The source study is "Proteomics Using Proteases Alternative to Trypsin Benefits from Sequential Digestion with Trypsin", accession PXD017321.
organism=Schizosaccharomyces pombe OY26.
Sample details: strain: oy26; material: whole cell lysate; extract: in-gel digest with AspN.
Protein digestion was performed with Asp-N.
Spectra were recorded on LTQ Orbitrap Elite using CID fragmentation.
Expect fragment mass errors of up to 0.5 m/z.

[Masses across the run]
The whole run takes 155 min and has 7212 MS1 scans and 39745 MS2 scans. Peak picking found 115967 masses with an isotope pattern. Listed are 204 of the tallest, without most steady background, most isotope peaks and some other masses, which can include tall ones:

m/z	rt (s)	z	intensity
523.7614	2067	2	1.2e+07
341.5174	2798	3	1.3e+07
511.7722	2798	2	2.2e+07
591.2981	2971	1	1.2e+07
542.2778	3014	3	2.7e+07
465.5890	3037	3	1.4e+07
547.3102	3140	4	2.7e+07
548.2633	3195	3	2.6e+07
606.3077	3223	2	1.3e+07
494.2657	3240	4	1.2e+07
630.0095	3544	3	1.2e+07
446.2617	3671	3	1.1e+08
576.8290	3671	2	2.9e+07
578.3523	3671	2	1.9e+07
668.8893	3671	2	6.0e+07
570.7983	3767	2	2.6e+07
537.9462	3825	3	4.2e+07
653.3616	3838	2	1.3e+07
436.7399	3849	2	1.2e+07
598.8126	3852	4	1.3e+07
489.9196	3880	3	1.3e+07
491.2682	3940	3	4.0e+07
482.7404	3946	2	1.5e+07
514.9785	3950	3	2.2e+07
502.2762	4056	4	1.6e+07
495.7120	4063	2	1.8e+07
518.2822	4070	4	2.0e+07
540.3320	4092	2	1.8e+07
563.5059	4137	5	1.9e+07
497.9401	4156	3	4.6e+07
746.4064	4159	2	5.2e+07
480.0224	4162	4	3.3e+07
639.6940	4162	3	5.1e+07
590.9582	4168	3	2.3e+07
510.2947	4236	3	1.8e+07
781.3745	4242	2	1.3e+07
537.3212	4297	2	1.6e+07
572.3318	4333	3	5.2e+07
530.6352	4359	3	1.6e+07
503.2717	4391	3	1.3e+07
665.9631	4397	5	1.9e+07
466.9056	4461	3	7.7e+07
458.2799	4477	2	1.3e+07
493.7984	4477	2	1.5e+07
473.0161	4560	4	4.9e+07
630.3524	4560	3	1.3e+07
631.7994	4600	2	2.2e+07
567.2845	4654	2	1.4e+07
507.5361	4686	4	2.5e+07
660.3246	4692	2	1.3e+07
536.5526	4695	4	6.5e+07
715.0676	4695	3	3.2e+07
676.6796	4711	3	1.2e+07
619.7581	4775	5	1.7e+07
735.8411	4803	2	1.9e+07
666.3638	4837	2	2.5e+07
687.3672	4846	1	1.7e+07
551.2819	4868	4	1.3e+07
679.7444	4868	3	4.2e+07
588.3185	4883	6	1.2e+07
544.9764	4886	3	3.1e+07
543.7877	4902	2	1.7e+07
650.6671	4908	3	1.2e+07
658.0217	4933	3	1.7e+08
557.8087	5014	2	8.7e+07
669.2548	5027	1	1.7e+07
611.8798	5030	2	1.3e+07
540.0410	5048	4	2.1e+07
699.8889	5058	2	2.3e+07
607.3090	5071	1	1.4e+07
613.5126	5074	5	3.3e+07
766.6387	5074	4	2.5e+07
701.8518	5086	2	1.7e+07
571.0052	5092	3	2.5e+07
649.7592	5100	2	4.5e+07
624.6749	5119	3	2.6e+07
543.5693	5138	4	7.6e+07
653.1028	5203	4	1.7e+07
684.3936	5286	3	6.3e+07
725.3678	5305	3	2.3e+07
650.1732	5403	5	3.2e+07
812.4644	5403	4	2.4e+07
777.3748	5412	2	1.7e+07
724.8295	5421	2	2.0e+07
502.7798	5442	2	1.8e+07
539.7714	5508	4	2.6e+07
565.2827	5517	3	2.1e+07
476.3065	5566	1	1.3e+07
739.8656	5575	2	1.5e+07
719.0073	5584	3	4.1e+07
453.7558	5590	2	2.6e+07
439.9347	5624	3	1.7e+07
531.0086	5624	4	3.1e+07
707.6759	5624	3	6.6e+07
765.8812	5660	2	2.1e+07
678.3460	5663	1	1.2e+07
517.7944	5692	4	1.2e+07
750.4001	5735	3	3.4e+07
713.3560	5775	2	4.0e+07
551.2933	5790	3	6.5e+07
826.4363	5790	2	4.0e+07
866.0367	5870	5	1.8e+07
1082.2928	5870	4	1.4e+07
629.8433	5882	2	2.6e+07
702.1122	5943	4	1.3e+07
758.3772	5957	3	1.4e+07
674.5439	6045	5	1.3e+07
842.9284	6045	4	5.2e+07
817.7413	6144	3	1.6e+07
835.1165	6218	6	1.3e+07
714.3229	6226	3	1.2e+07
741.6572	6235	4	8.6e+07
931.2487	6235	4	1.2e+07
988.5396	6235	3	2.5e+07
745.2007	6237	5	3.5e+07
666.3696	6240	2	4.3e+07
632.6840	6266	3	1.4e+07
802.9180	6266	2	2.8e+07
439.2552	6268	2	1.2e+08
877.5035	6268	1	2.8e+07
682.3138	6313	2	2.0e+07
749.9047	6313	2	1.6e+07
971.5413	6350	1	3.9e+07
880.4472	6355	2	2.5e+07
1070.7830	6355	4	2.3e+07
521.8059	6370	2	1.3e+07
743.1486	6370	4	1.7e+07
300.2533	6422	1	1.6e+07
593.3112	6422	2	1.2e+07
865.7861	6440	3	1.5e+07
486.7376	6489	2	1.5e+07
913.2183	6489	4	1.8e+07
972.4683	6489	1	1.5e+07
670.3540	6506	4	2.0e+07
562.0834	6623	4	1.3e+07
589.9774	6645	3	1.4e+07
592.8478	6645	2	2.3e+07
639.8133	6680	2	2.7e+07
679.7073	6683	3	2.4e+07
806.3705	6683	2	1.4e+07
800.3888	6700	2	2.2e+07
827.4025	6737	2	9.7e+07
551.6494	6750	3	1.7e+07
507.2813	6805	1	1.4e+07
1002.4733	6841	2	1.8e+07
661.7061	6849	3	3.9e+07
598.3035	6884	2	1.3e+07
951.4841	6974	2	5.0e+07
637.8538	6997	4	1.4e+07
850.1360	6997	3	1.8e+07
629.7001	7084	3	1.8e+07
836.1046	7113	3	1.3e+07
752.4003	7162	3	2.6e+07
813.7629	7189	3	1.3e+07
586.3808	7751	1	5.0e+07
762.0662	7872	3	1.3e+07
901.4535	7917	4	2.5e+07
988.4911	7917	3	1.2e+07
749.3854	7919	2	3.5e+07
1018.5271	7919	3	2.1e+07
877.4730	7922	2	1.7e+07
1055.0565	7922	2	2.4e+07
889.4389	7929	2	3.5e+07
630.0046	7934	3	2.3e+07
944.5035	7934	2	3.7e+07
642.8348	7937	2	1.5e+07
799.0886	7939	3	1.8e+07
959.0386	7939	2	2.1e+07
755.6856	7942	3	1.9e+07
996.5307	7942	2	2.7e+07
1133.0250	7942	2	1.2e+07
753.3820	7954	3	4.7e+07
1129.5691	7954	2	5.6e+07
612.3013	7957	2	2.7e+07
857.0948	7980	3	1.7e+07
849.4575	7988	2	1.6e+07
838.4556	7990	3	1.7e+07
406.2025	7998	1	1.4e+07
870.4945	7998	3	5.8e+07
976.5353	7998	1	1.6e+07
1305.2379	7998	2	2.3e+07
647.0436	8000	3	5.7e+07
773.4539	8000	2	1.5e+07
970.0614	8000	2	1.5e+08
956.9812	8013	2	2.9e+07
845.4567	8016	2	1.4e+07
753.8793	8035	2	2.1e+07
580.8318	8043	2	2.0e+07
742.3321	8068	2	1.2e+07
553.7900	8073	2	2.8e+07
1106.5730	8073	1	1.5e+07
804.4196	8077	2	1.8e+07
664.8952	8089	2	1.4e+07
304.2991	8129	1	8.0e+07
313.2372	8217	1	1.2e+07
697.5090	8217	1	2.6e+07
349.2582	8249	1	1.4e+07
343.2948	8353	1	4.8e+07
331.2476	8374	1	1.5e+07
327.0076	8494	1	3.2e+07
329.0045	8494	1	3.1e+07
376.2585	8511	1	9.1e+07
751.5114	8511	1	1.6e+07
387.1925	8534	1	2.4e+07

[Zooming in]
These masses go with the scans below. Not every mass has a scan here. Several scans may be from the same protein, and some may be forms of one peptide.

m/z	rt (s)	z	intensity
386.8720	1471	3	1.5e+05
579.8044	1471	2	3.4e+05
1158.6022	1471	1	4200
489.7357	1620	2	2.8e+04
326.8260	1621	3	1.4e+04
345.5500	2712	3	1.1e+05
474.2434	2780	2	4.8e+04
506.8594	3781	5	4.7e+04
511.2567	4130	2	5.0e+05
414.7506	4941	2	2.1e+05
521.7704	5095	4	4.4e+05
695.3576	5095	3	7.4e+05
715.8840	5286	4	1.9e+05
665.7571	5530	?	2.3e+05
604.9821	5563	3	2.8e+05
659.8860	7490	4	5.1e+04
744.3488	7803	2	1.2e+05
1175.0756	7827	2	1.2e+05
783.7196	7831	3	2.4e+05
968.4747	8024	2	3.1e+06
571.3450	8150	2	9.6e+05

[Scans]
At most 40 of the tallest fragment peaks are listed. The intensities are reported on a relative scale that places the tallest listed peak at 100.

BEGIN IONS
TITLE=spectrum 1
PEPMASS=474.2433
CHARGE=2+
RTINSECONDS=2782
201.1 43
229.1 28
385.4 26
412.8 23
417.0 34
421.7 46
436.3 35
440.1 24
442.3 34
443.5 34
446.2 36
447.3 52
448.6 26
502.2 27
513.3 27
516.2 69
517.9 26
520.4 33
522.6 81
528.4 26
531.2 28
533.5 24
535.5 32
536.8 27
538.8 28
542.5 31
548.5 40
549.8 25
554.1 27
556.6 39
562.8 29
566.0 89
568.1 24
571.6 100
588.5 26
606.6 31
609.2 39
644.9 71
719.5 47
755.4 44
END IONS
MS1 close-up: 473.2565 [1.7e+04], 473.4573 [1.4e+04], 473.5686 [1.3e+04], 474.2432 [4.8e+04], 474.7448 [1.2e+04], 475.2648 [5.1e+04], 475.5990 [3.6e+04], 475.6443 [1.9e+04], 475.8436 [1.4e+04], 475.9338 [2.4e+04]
Best match: DIIRQESS - firm
Fragment ions: [(201.1, "a2"), (229.1, "b2"), (417.0, "y7(2+)"), (606.6, "y5"), (719.5, "y6"), (755.4, "b6")]

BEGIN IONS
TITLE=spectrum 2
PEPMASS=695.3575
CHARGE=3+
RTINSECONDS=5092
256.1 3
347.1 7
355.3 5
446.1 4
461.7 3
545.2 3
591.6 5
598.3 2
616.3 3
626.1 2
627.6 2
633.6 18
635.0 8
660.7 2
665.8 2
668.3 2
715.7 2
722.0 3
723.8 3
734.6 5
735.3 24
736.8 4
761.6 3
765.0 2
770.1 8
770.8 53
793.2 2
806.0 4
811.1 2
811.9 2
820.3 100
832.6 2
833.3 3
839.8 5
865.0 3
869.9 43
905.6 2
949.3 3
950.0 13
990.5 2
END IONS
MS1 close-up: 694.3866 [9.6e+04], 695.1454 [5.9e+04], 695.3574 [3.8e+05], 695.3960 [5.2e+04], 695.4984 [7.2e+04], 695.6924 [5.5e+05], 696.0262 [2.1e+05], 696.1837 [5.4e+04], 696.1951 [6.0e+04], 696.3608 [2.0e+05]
Best match: DAC(+57.02)VVAVTSFISPYRKDR - firm
Fragment ions: [(347.1, "b3"), (446.1, "b4"), (545.2, "b5"), (591.6, "y9(2+)"), (598.3, "b6-H2O"), (616.3, "b6"), (633.6, "y16(3+)"), (635.0, "y10(2+)"), (735.3, "y12(2+)"), (770.8, "y13(2+)"), (820.3, "y14(2+)"), (869.9, "y15(2+)"), (950.0, "y16(2+)")]

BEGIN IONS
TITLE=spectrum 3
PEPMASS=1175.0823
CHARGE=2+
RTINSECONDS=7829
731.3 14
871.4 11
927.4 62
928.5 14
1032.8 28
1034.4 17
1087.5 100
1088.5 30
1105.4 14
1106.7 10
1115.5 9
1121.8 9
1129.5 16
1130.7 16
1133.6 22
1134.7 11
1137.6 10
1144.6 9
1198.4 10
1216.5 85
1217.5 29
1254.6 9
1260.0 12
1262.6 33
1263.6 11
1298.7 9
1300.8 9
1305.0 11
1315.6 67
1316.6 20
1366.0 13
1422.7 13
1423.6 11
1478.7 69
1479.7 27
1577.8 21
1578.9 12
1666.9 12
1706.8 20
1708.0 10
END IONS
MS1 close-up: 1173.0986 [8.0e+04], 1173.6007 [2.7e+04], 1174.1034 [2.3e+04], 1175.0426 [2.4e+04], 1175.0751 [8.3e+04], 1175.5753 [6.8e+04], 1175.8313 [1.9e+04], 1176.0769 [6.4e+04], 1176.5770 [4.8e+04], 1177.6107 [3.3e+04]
Best match: DGLPFIEVYVEC(+57.02)PVEVAEQR - good
Fragment ions: [(731.3, "y6"), (871.4, "b8"), (927.4, "y8"), (928.5, "y8 iso1"), (1034.4, "b9"), (1087.5, "y9"), (1088.5, "y9 iso1"), (1115.5, "b10-H2O"), (1133.6, "b10"), (1134.7, "b10 iso1"), (1216.5, "y10"), (1217.5, "y10 iso1"), (1262.6, "b11"), (1263.6, "b11 iso1"), (1315.6, "y11"), (1316.6, "y11 iso1"), (1422.7, "b12"), (1423.6, "b12 iso1"), (1478.7, "y12"), (1479.7, "y12 iso1"), (1577.8, "y13"), (1578.9, "y13 iso1"), (1706.8, "y14"), (1708.0, "y14 iso1")]

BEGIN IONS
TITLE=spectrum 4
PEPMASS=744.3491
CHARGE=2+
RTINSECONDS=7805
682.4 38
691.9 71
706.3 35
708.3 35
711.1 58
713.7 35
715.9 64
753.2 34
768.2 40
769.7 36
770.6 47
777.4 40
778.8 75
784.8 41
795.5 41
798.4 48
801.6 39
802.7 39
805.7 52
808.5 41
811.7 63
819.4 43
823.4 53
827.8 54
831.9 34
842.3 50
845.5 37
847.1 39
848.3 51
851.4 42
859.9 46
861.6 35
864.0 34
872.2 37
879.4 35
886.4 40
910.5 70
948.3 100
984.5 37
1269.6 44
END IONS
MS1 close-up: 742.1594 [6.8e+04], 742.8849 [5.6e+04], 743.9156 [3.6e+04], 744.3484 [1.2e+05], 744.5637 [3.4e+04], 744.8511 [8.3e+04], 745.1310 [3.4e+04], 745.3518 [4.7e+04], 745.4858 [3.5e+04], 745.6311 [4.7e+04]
Best match: DEATLFNETTFIS - tentative
Fragment ions: [(1269.6, "b11")]

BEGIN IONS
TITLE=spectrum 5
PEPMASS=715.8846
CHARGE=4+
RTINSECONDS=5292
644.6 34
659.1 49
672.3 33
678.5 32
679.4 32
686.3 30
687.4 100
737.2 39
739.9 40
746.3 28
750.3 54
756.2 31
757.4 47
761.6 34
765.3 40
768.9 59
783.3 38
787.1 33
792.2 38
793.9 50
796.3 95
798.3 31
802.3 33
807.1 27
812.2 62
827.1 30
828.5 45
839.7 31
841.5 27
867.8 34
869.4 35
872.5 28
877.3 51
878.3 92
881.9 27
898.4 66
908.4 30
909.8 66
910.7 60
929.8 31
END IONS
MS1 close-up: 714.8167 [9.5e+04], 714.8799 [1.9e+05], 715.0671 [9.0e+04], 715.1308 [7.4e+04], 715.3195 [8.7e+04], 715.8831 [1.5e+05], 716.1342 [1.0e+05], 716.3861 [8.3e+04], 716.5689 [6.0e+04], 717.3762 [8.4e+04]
Best match: DLGGGRKQGAALEEYGTDLTALAKQGKL - firm
Fragment ions: [(739.9, "y14(2+) or b22(3+)"), (757.4, "y7"), (828.5, "y8"), (841.5, "a9"), (869.4, "b9 or y16(2+)"), (909.8, "b18(2+)")]

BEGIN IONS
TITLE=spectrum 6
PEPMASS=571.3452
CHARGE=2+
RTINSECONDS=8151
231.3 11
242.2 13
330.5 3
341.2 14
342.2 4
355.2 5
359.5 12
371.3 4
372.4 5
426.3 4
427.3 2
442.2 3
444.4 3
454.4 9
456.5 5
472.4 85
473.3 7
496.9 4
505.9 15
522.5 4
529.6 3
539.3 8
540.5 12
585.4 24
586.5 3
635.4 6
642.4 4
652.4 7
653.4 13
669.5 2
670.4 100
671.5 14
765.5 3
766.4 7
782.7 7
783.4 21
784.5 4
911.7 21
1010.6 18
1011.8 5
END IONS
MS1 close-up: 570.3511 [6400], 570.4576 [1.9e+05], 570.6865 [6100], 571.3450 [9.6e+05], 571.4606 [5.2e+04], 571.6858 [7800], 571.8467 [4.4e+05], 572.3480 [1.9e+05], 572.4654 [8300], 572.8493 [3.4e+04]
Best match: DITNLLLQVL - firm
Fragment ions: [(231.3, "y2"), (341.2, "y3-H2O"), (359.5, "y3"), (426.3, "b4-H2O"), (444.4, "b4"), (454.4, "y4-H2O"), (472.4, "y4"), (473.3, "y4 iso1"), (539.3, "b5-H2O"), (585.4, "y5"), (586.5, "y5 iso1"), (642.4, "a6"), (652.4, "b6-H2O"), (653.4, "b6-NH3"), (670.4, "b6"), (671.5, "b6 iso1"), (765.5, "b7-H2O"), (766.4, "b7-NH3"), (783.4, "b7"), (784.5, "b7 iso1"), (911.7, "b8"), (1010.6, "b9"), (1011.8, "b9 iso1")]

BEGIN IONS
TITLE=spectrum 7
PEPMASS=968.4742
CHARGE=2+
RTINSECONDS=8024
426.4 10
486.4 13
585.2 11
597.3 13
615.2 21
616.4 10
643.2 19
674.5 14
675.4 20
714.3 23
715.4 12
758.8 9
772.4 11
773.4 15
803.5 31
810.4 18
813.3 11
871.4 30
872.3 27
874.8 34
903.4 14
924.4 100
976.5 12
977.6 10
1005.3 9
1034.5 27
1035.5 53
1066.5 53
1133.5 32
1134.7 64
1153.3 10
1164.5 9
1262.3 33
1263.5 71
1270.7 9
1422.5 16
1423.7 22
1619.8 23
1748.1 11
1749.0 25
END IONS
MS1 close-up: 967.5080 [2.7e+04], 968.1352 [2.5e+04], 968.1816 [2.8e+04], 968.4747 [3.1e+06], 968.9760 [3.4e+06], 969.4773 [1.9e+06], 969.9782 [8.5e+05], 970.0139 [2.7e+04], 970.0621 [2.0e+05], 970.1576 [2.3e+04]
Relative to scan 3, this peptide measures about 413.22 Da lighter. Shared peaks include that scan's b8, b9, b10, b11 and b12. Shifted by that mass: scan 3's y9 to 674.5 (y6 here), y10 to 803.5 (y7 here), y13 to 1164.5 (y10 here).
Best match: DGLPFIEVYVEC(+57.02)PVEVA - firm
Fragment ions: [(615.2, "a6"), (643.2, "b6"), (674.5, "y6"), (772.4, "b7"), (803.5, "y7"), (871.4, "b8"), (1034.5, "b9"), (1133.5, "b10"), (1164.5, "y10"), (1262.3, "b11"), (1422.5, "b12")]

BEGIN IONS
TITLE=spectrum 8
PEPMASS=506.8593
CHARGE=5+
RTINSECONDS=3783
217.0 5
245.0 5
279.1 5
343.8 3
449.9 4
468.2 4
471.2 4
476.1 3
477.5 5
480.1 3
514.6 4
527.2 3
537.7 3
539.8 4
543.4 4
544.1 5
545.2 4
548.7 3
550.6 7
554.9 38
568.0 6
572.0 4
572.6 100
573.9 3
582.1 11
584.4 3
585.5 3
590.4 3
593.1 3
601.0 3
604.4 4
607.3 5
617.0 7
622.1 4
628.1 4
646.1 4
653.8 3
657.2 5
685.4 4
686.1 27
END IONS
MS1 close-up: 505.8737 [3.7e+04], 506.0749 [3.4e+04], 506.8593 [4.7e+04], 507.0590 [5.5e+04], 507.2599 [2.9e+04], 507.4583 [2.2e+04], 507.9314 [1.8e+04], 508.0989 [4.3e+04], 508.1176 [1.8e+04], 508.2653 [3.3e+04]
Best match: DEAC(+57.02)SSLRLQQESKPDELRRL - good
Fragment ions: [(245.0, "b2"), (476.1, "b4"), (686.1, "y11(2+) or y17(3+)")]

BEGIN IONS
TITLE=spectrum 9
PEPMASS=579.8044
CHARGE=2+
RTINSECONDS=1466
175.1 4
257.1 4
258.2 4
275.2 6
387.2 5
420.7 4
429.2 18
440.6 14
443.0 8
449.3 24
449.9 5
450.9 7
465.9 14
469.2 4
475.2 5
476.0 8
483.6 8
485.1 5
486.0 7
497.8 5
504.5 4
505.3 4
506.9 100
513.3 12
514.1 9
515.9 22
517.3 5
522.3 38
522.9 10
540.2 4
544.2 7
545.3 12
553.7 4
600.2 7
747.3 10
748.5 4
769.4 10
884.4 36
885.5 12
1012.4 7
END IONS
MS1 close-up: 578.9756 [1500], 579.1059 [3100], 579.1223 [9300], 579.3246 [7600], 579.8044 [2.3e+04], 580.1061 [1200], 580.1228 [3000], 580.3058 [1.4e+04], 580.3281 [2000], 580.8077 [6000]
Best match: DQAREFHKK - firm
Fragment ions: [(258.2, "y2-NH3"), (275.2, "y2"), (449.3, "y7-H2O(2+)"), (506.9, "b8(2+)"), (513.3, "y8-H2O(2+)"), (522.3, "y8(2+)"), (600.2, "b5"), (747.3, "b6"), (748.5, "b6 iso1"), (884.4, "b7"), (885.5, "b7 iso1"), (1012.4, "b8")]

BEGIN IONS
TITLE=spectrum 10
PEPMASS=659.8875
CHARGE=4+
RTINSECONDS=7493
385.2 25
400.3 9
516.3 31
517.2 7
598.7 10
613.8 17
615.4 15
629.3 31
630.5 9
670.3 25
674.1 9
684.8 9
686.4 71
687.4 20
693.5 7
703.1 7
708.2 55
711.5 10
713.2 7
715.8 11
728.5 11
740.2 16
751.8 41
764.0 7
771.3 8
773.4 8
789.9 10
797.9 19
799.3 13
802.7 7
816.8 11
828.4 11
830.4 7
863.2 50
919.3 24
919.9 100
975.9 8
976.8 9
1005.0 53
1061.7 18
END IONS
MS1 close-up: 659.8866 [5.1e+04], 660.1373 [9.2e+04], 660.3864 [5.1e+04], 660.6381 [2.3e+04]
Best match: DAKLAIQQLELKPEFLIGIMPRI - firm
Fragment ions: [(385.2, "y3"), (400.3, "a4 or y7(2+)"), (516.3, "y4"), (517.2, "y4 iso1"), (629.3, "y5"), (630.5, "y5 iso1"), (686.4, "y6"), (687.4, "y6 iso1"), (751.8, "b20(3+)"), (764.0, "y13(2+)"), (789.9, "b14(2+)"), (799.3, "y7"), (828.4, "y14(2+)"), (863.2, "b15(2+)"), (919.9, "b16(2+)"), (975.9, "b17(2+)"), (1005.0, "b18(2+)")]

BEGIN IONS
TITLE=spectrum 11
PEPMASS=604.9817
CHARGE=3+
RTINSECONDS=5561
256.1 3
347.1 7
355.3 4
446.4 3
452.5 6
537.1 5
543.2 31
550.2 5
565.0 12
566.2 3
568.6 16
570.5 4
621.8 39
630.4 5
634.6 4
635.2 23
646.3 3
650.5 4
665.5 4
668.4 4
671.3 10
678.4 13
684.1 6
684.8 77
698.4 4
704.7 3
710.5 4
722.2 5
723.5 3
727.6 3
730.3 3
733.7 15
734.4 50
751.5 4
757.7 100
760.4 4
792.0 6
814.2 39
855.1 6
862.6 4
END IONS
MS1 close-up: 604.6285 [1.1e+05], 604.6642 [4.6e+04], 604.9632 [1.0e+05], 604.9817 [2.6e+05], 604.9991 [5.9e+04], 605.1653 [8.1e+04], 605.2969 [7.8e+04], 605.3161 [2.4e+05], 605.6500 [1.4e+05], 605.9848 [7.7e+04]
Against scan 2, this peptide measures about 271.13 Da lighter. The peaks in common include that scan's b3. Shifted by that mass, divided by the ion's charge: scan 2's y13(2+) to 635.2 (y11(2+) here), y14(2+) to 684.8 (y12(2+) here), y15(2+) to 734.4 (y13(2+) here), y16(2+) to 814.2 (y14(2+) here), y16(3+) to 543.2 (y14(3+) here).
Best match: DAC(+57.02)VVAVTSFISPYRK - good
Fragment ions: [(347.1, "b3"), (452.5, "b9(2+)"), (543.2, "y14(3+)"), (635.2, "y11(2+)"), (650.5, "y5"), (684.8, "y12(2+)"), (734.4, "y13(2+)"), (814.2, "y14(2+)")]

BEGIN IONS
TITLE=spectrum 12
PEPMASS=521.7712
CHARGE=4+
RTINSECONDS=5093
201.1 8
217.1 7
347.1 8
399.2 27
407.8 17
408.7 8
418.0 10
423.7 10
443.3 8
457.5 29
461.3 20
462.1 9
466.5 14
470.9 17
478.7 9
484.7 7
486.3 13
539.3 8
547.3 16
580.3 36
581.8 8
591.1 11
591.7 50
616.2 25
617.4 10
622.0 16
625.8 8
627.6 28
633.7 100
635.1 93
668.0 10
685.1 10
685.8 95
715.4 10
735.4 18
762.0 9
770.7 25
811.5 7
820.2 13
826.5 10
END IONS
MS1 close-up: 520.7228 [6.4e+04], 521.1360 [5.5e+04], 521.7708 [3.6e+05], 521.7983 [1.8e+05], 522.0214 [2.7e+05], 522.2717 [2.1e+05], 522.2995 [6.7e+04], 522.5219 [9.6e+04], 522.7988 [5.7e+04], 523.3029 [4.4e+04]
The same neutral mass as scan 2, in a different charge state and at about the same time. Recurring here: scan 2's b3, b6, y9(2+), y10(2+), y13(2+), y14(2+) and y16(3+).
Best match: DAC(+57.02)VVAVTSFISPYRKDR - firm
Fragment ions: [(347.1, "b3"), (423.7, "y10(3+)"), (443.3, "b9-H2O(2+)"), (457.5, "y11(3+)"), (461.3, "y7(2+)"), (547.3, "y14(3+)"), (580.3, "y15(3+)"), (591.7, "y9(2+)"), (616.2, "b6"), (617.4, "b6 iso1"), (633.7, "y16(3+)"), (635.1, "y10(2+)"), (685.8, "y11(2+)"), (715.4, "b7"), (770.7, "y13(2+)"), (820.2, "y14(2+)")]

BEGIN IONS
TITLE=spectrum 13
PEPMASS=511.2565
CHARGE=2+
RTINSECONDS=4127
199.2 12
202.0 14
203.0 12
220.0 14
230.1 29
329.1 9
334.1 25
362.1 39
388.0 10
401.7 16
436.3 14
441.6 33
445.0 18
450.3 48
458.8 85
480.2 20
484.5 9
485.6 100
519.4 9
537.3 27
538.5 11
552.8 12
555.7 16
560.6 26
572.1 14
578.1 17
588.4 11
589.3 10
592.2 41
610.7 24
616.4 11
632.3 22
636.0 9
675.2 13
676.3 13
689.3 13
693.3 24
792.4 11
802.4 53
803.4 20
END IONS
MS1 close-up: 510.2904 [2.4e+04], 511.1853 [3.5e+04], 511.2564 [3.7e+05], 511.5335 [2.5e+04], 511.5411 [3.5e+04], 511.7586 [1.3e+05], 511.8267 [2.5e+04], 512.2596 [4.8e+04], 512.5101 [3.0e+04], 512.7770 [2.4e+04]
Best match: DNVRFGLNS - firm
Fragment ions: [(202.0, "a2 or y2-H2O"), (220.0, "y2"), (230.1, "b2"), (329.1, "b3"), (458.8, "b8(2+)"), (537.3, "y5"), (538.5, "y5 iso1"), (632.3, "b5"), (689.3, "b6"), (693.3, "y6"), (792.4, "y7"), (802.4, "b7"), (803.4, "b7 iso1")]

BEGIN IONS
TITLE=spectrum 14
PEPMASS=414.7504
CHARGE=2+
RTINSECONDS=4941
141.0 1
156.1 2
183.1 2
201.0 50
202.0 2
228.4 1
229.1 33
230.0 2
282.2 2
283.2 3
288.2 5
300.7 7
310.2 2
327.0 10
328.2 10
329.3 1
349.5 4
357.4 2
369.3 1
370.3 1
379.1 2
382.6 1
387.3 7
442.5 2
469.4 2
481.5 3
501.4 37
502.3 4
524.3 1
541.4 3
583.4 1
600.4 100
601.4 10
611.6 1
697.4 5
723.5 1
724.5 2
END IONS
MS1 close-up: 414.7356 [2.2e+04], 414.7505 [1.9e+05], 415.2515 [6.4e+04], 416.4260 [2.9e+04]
Best match: DIVNVRL - firm
Fragment ions: [(201.0, "a2"), (229.1, "b2"), (288.2, "y2"), (300.7, "y5(2+)"), (328.2, "b3"), (357.4, "y6(2+)"), (387.3, "y3"), (501.4, "y4"), (502.3, "y4 iso1"), (541.4, "b5"), (600.4, "y5"), (601.4, "y5 iso1"), (697.4, "b6")]

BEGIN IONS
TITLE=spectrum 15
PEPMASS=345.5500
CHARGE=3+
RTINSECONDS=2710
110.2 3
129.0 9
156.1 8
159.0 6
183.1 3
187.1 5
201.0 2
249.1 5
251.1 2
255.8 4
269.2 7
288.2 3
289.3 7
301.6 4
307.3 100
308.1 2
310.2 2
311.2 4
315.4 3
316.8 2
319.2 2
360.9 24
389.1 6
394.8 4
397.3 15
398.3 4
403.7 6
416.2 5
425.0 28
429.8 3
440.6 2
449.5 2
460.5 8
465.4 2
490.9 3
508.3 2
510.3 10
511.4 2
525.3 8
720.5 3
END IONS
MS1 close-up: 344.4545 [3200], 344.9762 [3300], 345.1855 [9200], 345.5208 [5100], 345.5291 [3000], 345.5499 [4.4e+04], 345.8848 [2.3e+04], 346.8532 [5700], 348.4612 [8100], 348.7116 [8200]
Best match: DAKPILKIH - firm
Fragment ions: [(110.2, "immonium H"), (156.1, "y1"), (159.0, "a2"), (187.1, "b2"), (255.8, "y4(2+)"), (269.2, "y2"), (307.3, "y8(3+)"), (360.9, "y6(2+)"), (397.3, "y3"), (398.3, "y3 iso1"), (425.0, "y7(2+)"), (460.5, "y8(2+)"), (508.3, "b5-NH3"), (510.3, "y4"), (511.4, "y4 iso1"), (525.3, "b5"), (720.5, "y6")]

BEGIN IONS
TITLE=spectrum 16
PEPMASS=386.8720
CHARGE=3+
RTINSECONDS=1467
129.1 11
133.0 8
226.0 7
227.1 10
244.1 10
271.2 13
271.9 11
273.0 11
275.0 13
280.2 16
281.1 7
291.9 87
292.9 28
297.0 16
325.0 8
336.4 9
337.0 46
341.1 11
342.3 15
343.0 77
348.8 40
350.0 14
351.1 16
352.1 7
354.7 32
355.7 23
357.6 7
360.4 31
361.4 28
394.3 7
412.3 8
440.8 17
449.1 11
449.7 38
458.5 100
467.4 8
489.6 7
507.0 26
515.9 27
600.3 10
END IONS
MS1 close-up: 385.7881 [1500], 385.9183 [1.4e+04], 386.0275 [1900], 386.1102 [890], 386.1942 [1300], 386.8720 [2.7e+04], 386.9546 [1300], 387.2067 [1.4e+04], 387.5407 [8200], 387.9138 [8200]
Best match: DQAREFHKK - firm
Fragment ions: [(129.1, "y1-H2O"), (226.0, "b2-H2O"), (227.1, "b2-NH3 or b4-H2O(2+)"), (244.1, "b2"), (280.2, "y4(2+)"), (348.8, "y8(3+)"), (394.3, "y3-H2O"), (412.3, "y3"), (458.5, "y7(2+)"), (507.0, "b8(2+)"), (600.3, "b5")]

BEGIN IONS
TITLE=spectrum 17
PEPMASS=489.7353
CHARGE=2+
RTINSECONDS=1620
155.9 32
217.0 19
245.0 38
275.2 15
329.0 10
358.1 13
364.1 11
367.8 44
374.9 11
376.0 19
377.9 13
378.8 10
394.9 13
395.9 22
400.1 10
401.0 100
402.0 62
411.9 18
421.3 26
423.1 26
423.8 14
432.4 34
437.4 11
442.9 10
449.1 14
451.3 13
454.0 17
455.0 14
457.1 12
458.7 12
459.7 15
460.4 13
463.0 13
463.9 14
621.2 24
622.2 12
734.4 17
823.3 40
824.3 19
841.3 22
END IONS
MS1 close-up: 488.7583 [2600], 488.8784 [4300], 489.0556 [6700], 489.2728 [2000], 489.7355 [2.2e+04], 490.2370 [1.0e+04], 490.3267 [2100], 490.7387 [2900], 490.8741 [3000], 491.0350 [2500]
Best match: DELEKAHH - firm
Fragment ions: [(155.9, "y1"), (217.0, "a2"), (245.0, "b2"), (358.1, "b3"), (364.1, "y3"), (367.8, "y6(2+)"), (432.4, "y7(2+)"), (621.2, "y5"), (622.2, "y5 iso1"), (734.4, "y6"), (823.3, "b7"), (824.3, "b7 iso1")]

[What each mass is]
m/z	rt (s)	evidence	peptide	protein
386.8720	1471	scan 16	DQAREFHKK	met14
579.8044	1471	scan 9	DQAREFHKK	met14
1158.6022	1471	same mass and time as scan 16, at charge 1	DQAREFHKK	met14
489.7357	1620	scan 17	DELEKAHH	hsp78
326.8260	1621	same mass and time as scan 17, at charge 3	DELEKAHH	hsp78
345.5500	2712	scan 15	DAKPILKIH	SPAC17H9.13c
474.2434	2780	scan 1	DIIRQESS	SPAC17H9.13c
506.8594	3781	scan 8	DEAC(+57.02)SSLRLQQESKPDELRRL	hsp78
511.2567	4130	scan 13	DNVRFGLNS	met14
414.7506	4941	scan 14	DIVNVRL	hsp78 (or a close relative)
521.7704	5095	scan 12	DAC(+57.02)VVAVTSFISPYRKDR	met14
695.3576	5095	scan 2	DAC(+57.02)VVAVTSFISPYRKDR	met14
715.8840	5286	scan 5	DLGGGRKQGAALEEYGTDLTALAKQGKL	hsp78
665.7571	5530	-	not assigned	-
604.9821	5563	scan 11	DAC(+57.02)VVAVTSFISPYRK	met14
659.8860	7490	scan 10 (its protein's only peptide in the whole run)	DAKLAIQQLELKPEFLIGIMPRI	trm112 (rests on one peptide)
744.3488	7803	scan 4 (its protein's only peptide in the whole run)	DEATLFNETTFIS (uncertain)	svf1, if the peptide is right (rests on one peptide)
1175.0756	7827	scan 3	DGLPFIEVYVEC(+57.02)PVEVAEQR	met14
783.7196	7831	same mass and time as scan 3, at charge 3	DGLPFIEVYVEC(+57.02)PVEVAEQR	met14
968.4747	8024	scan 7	DGLPFIEVYVEC(+57.02)PVEVA	met14
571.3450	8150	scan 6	DITNLLLQVL	hsp78

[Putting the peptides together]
- Scans 1 and 15: 2 peptides of Probable glutamate 5-kinase (SPAC17H9.13c, O13810). These scans cover residues 192-200 and 251-258 of its 402 residues.
- Scans 2, 3, 7, 9, 11, 12, 13 and 16: 6 peptides of Adenylyl-sulfate kinase (met14, Q9P7G9). These scans cover residues 62-70 and 95-141 of its 202 residues.
- Scans 5, 6, 8, 14 and 17: 5 peptides of Heat shock protein 78, mitochondrial (hsp78, O74402). These scans cover residues 83-110, 328-348, 611-628 and 707-713 of its 803 residues. 1 of the peptides could also come from a close relative.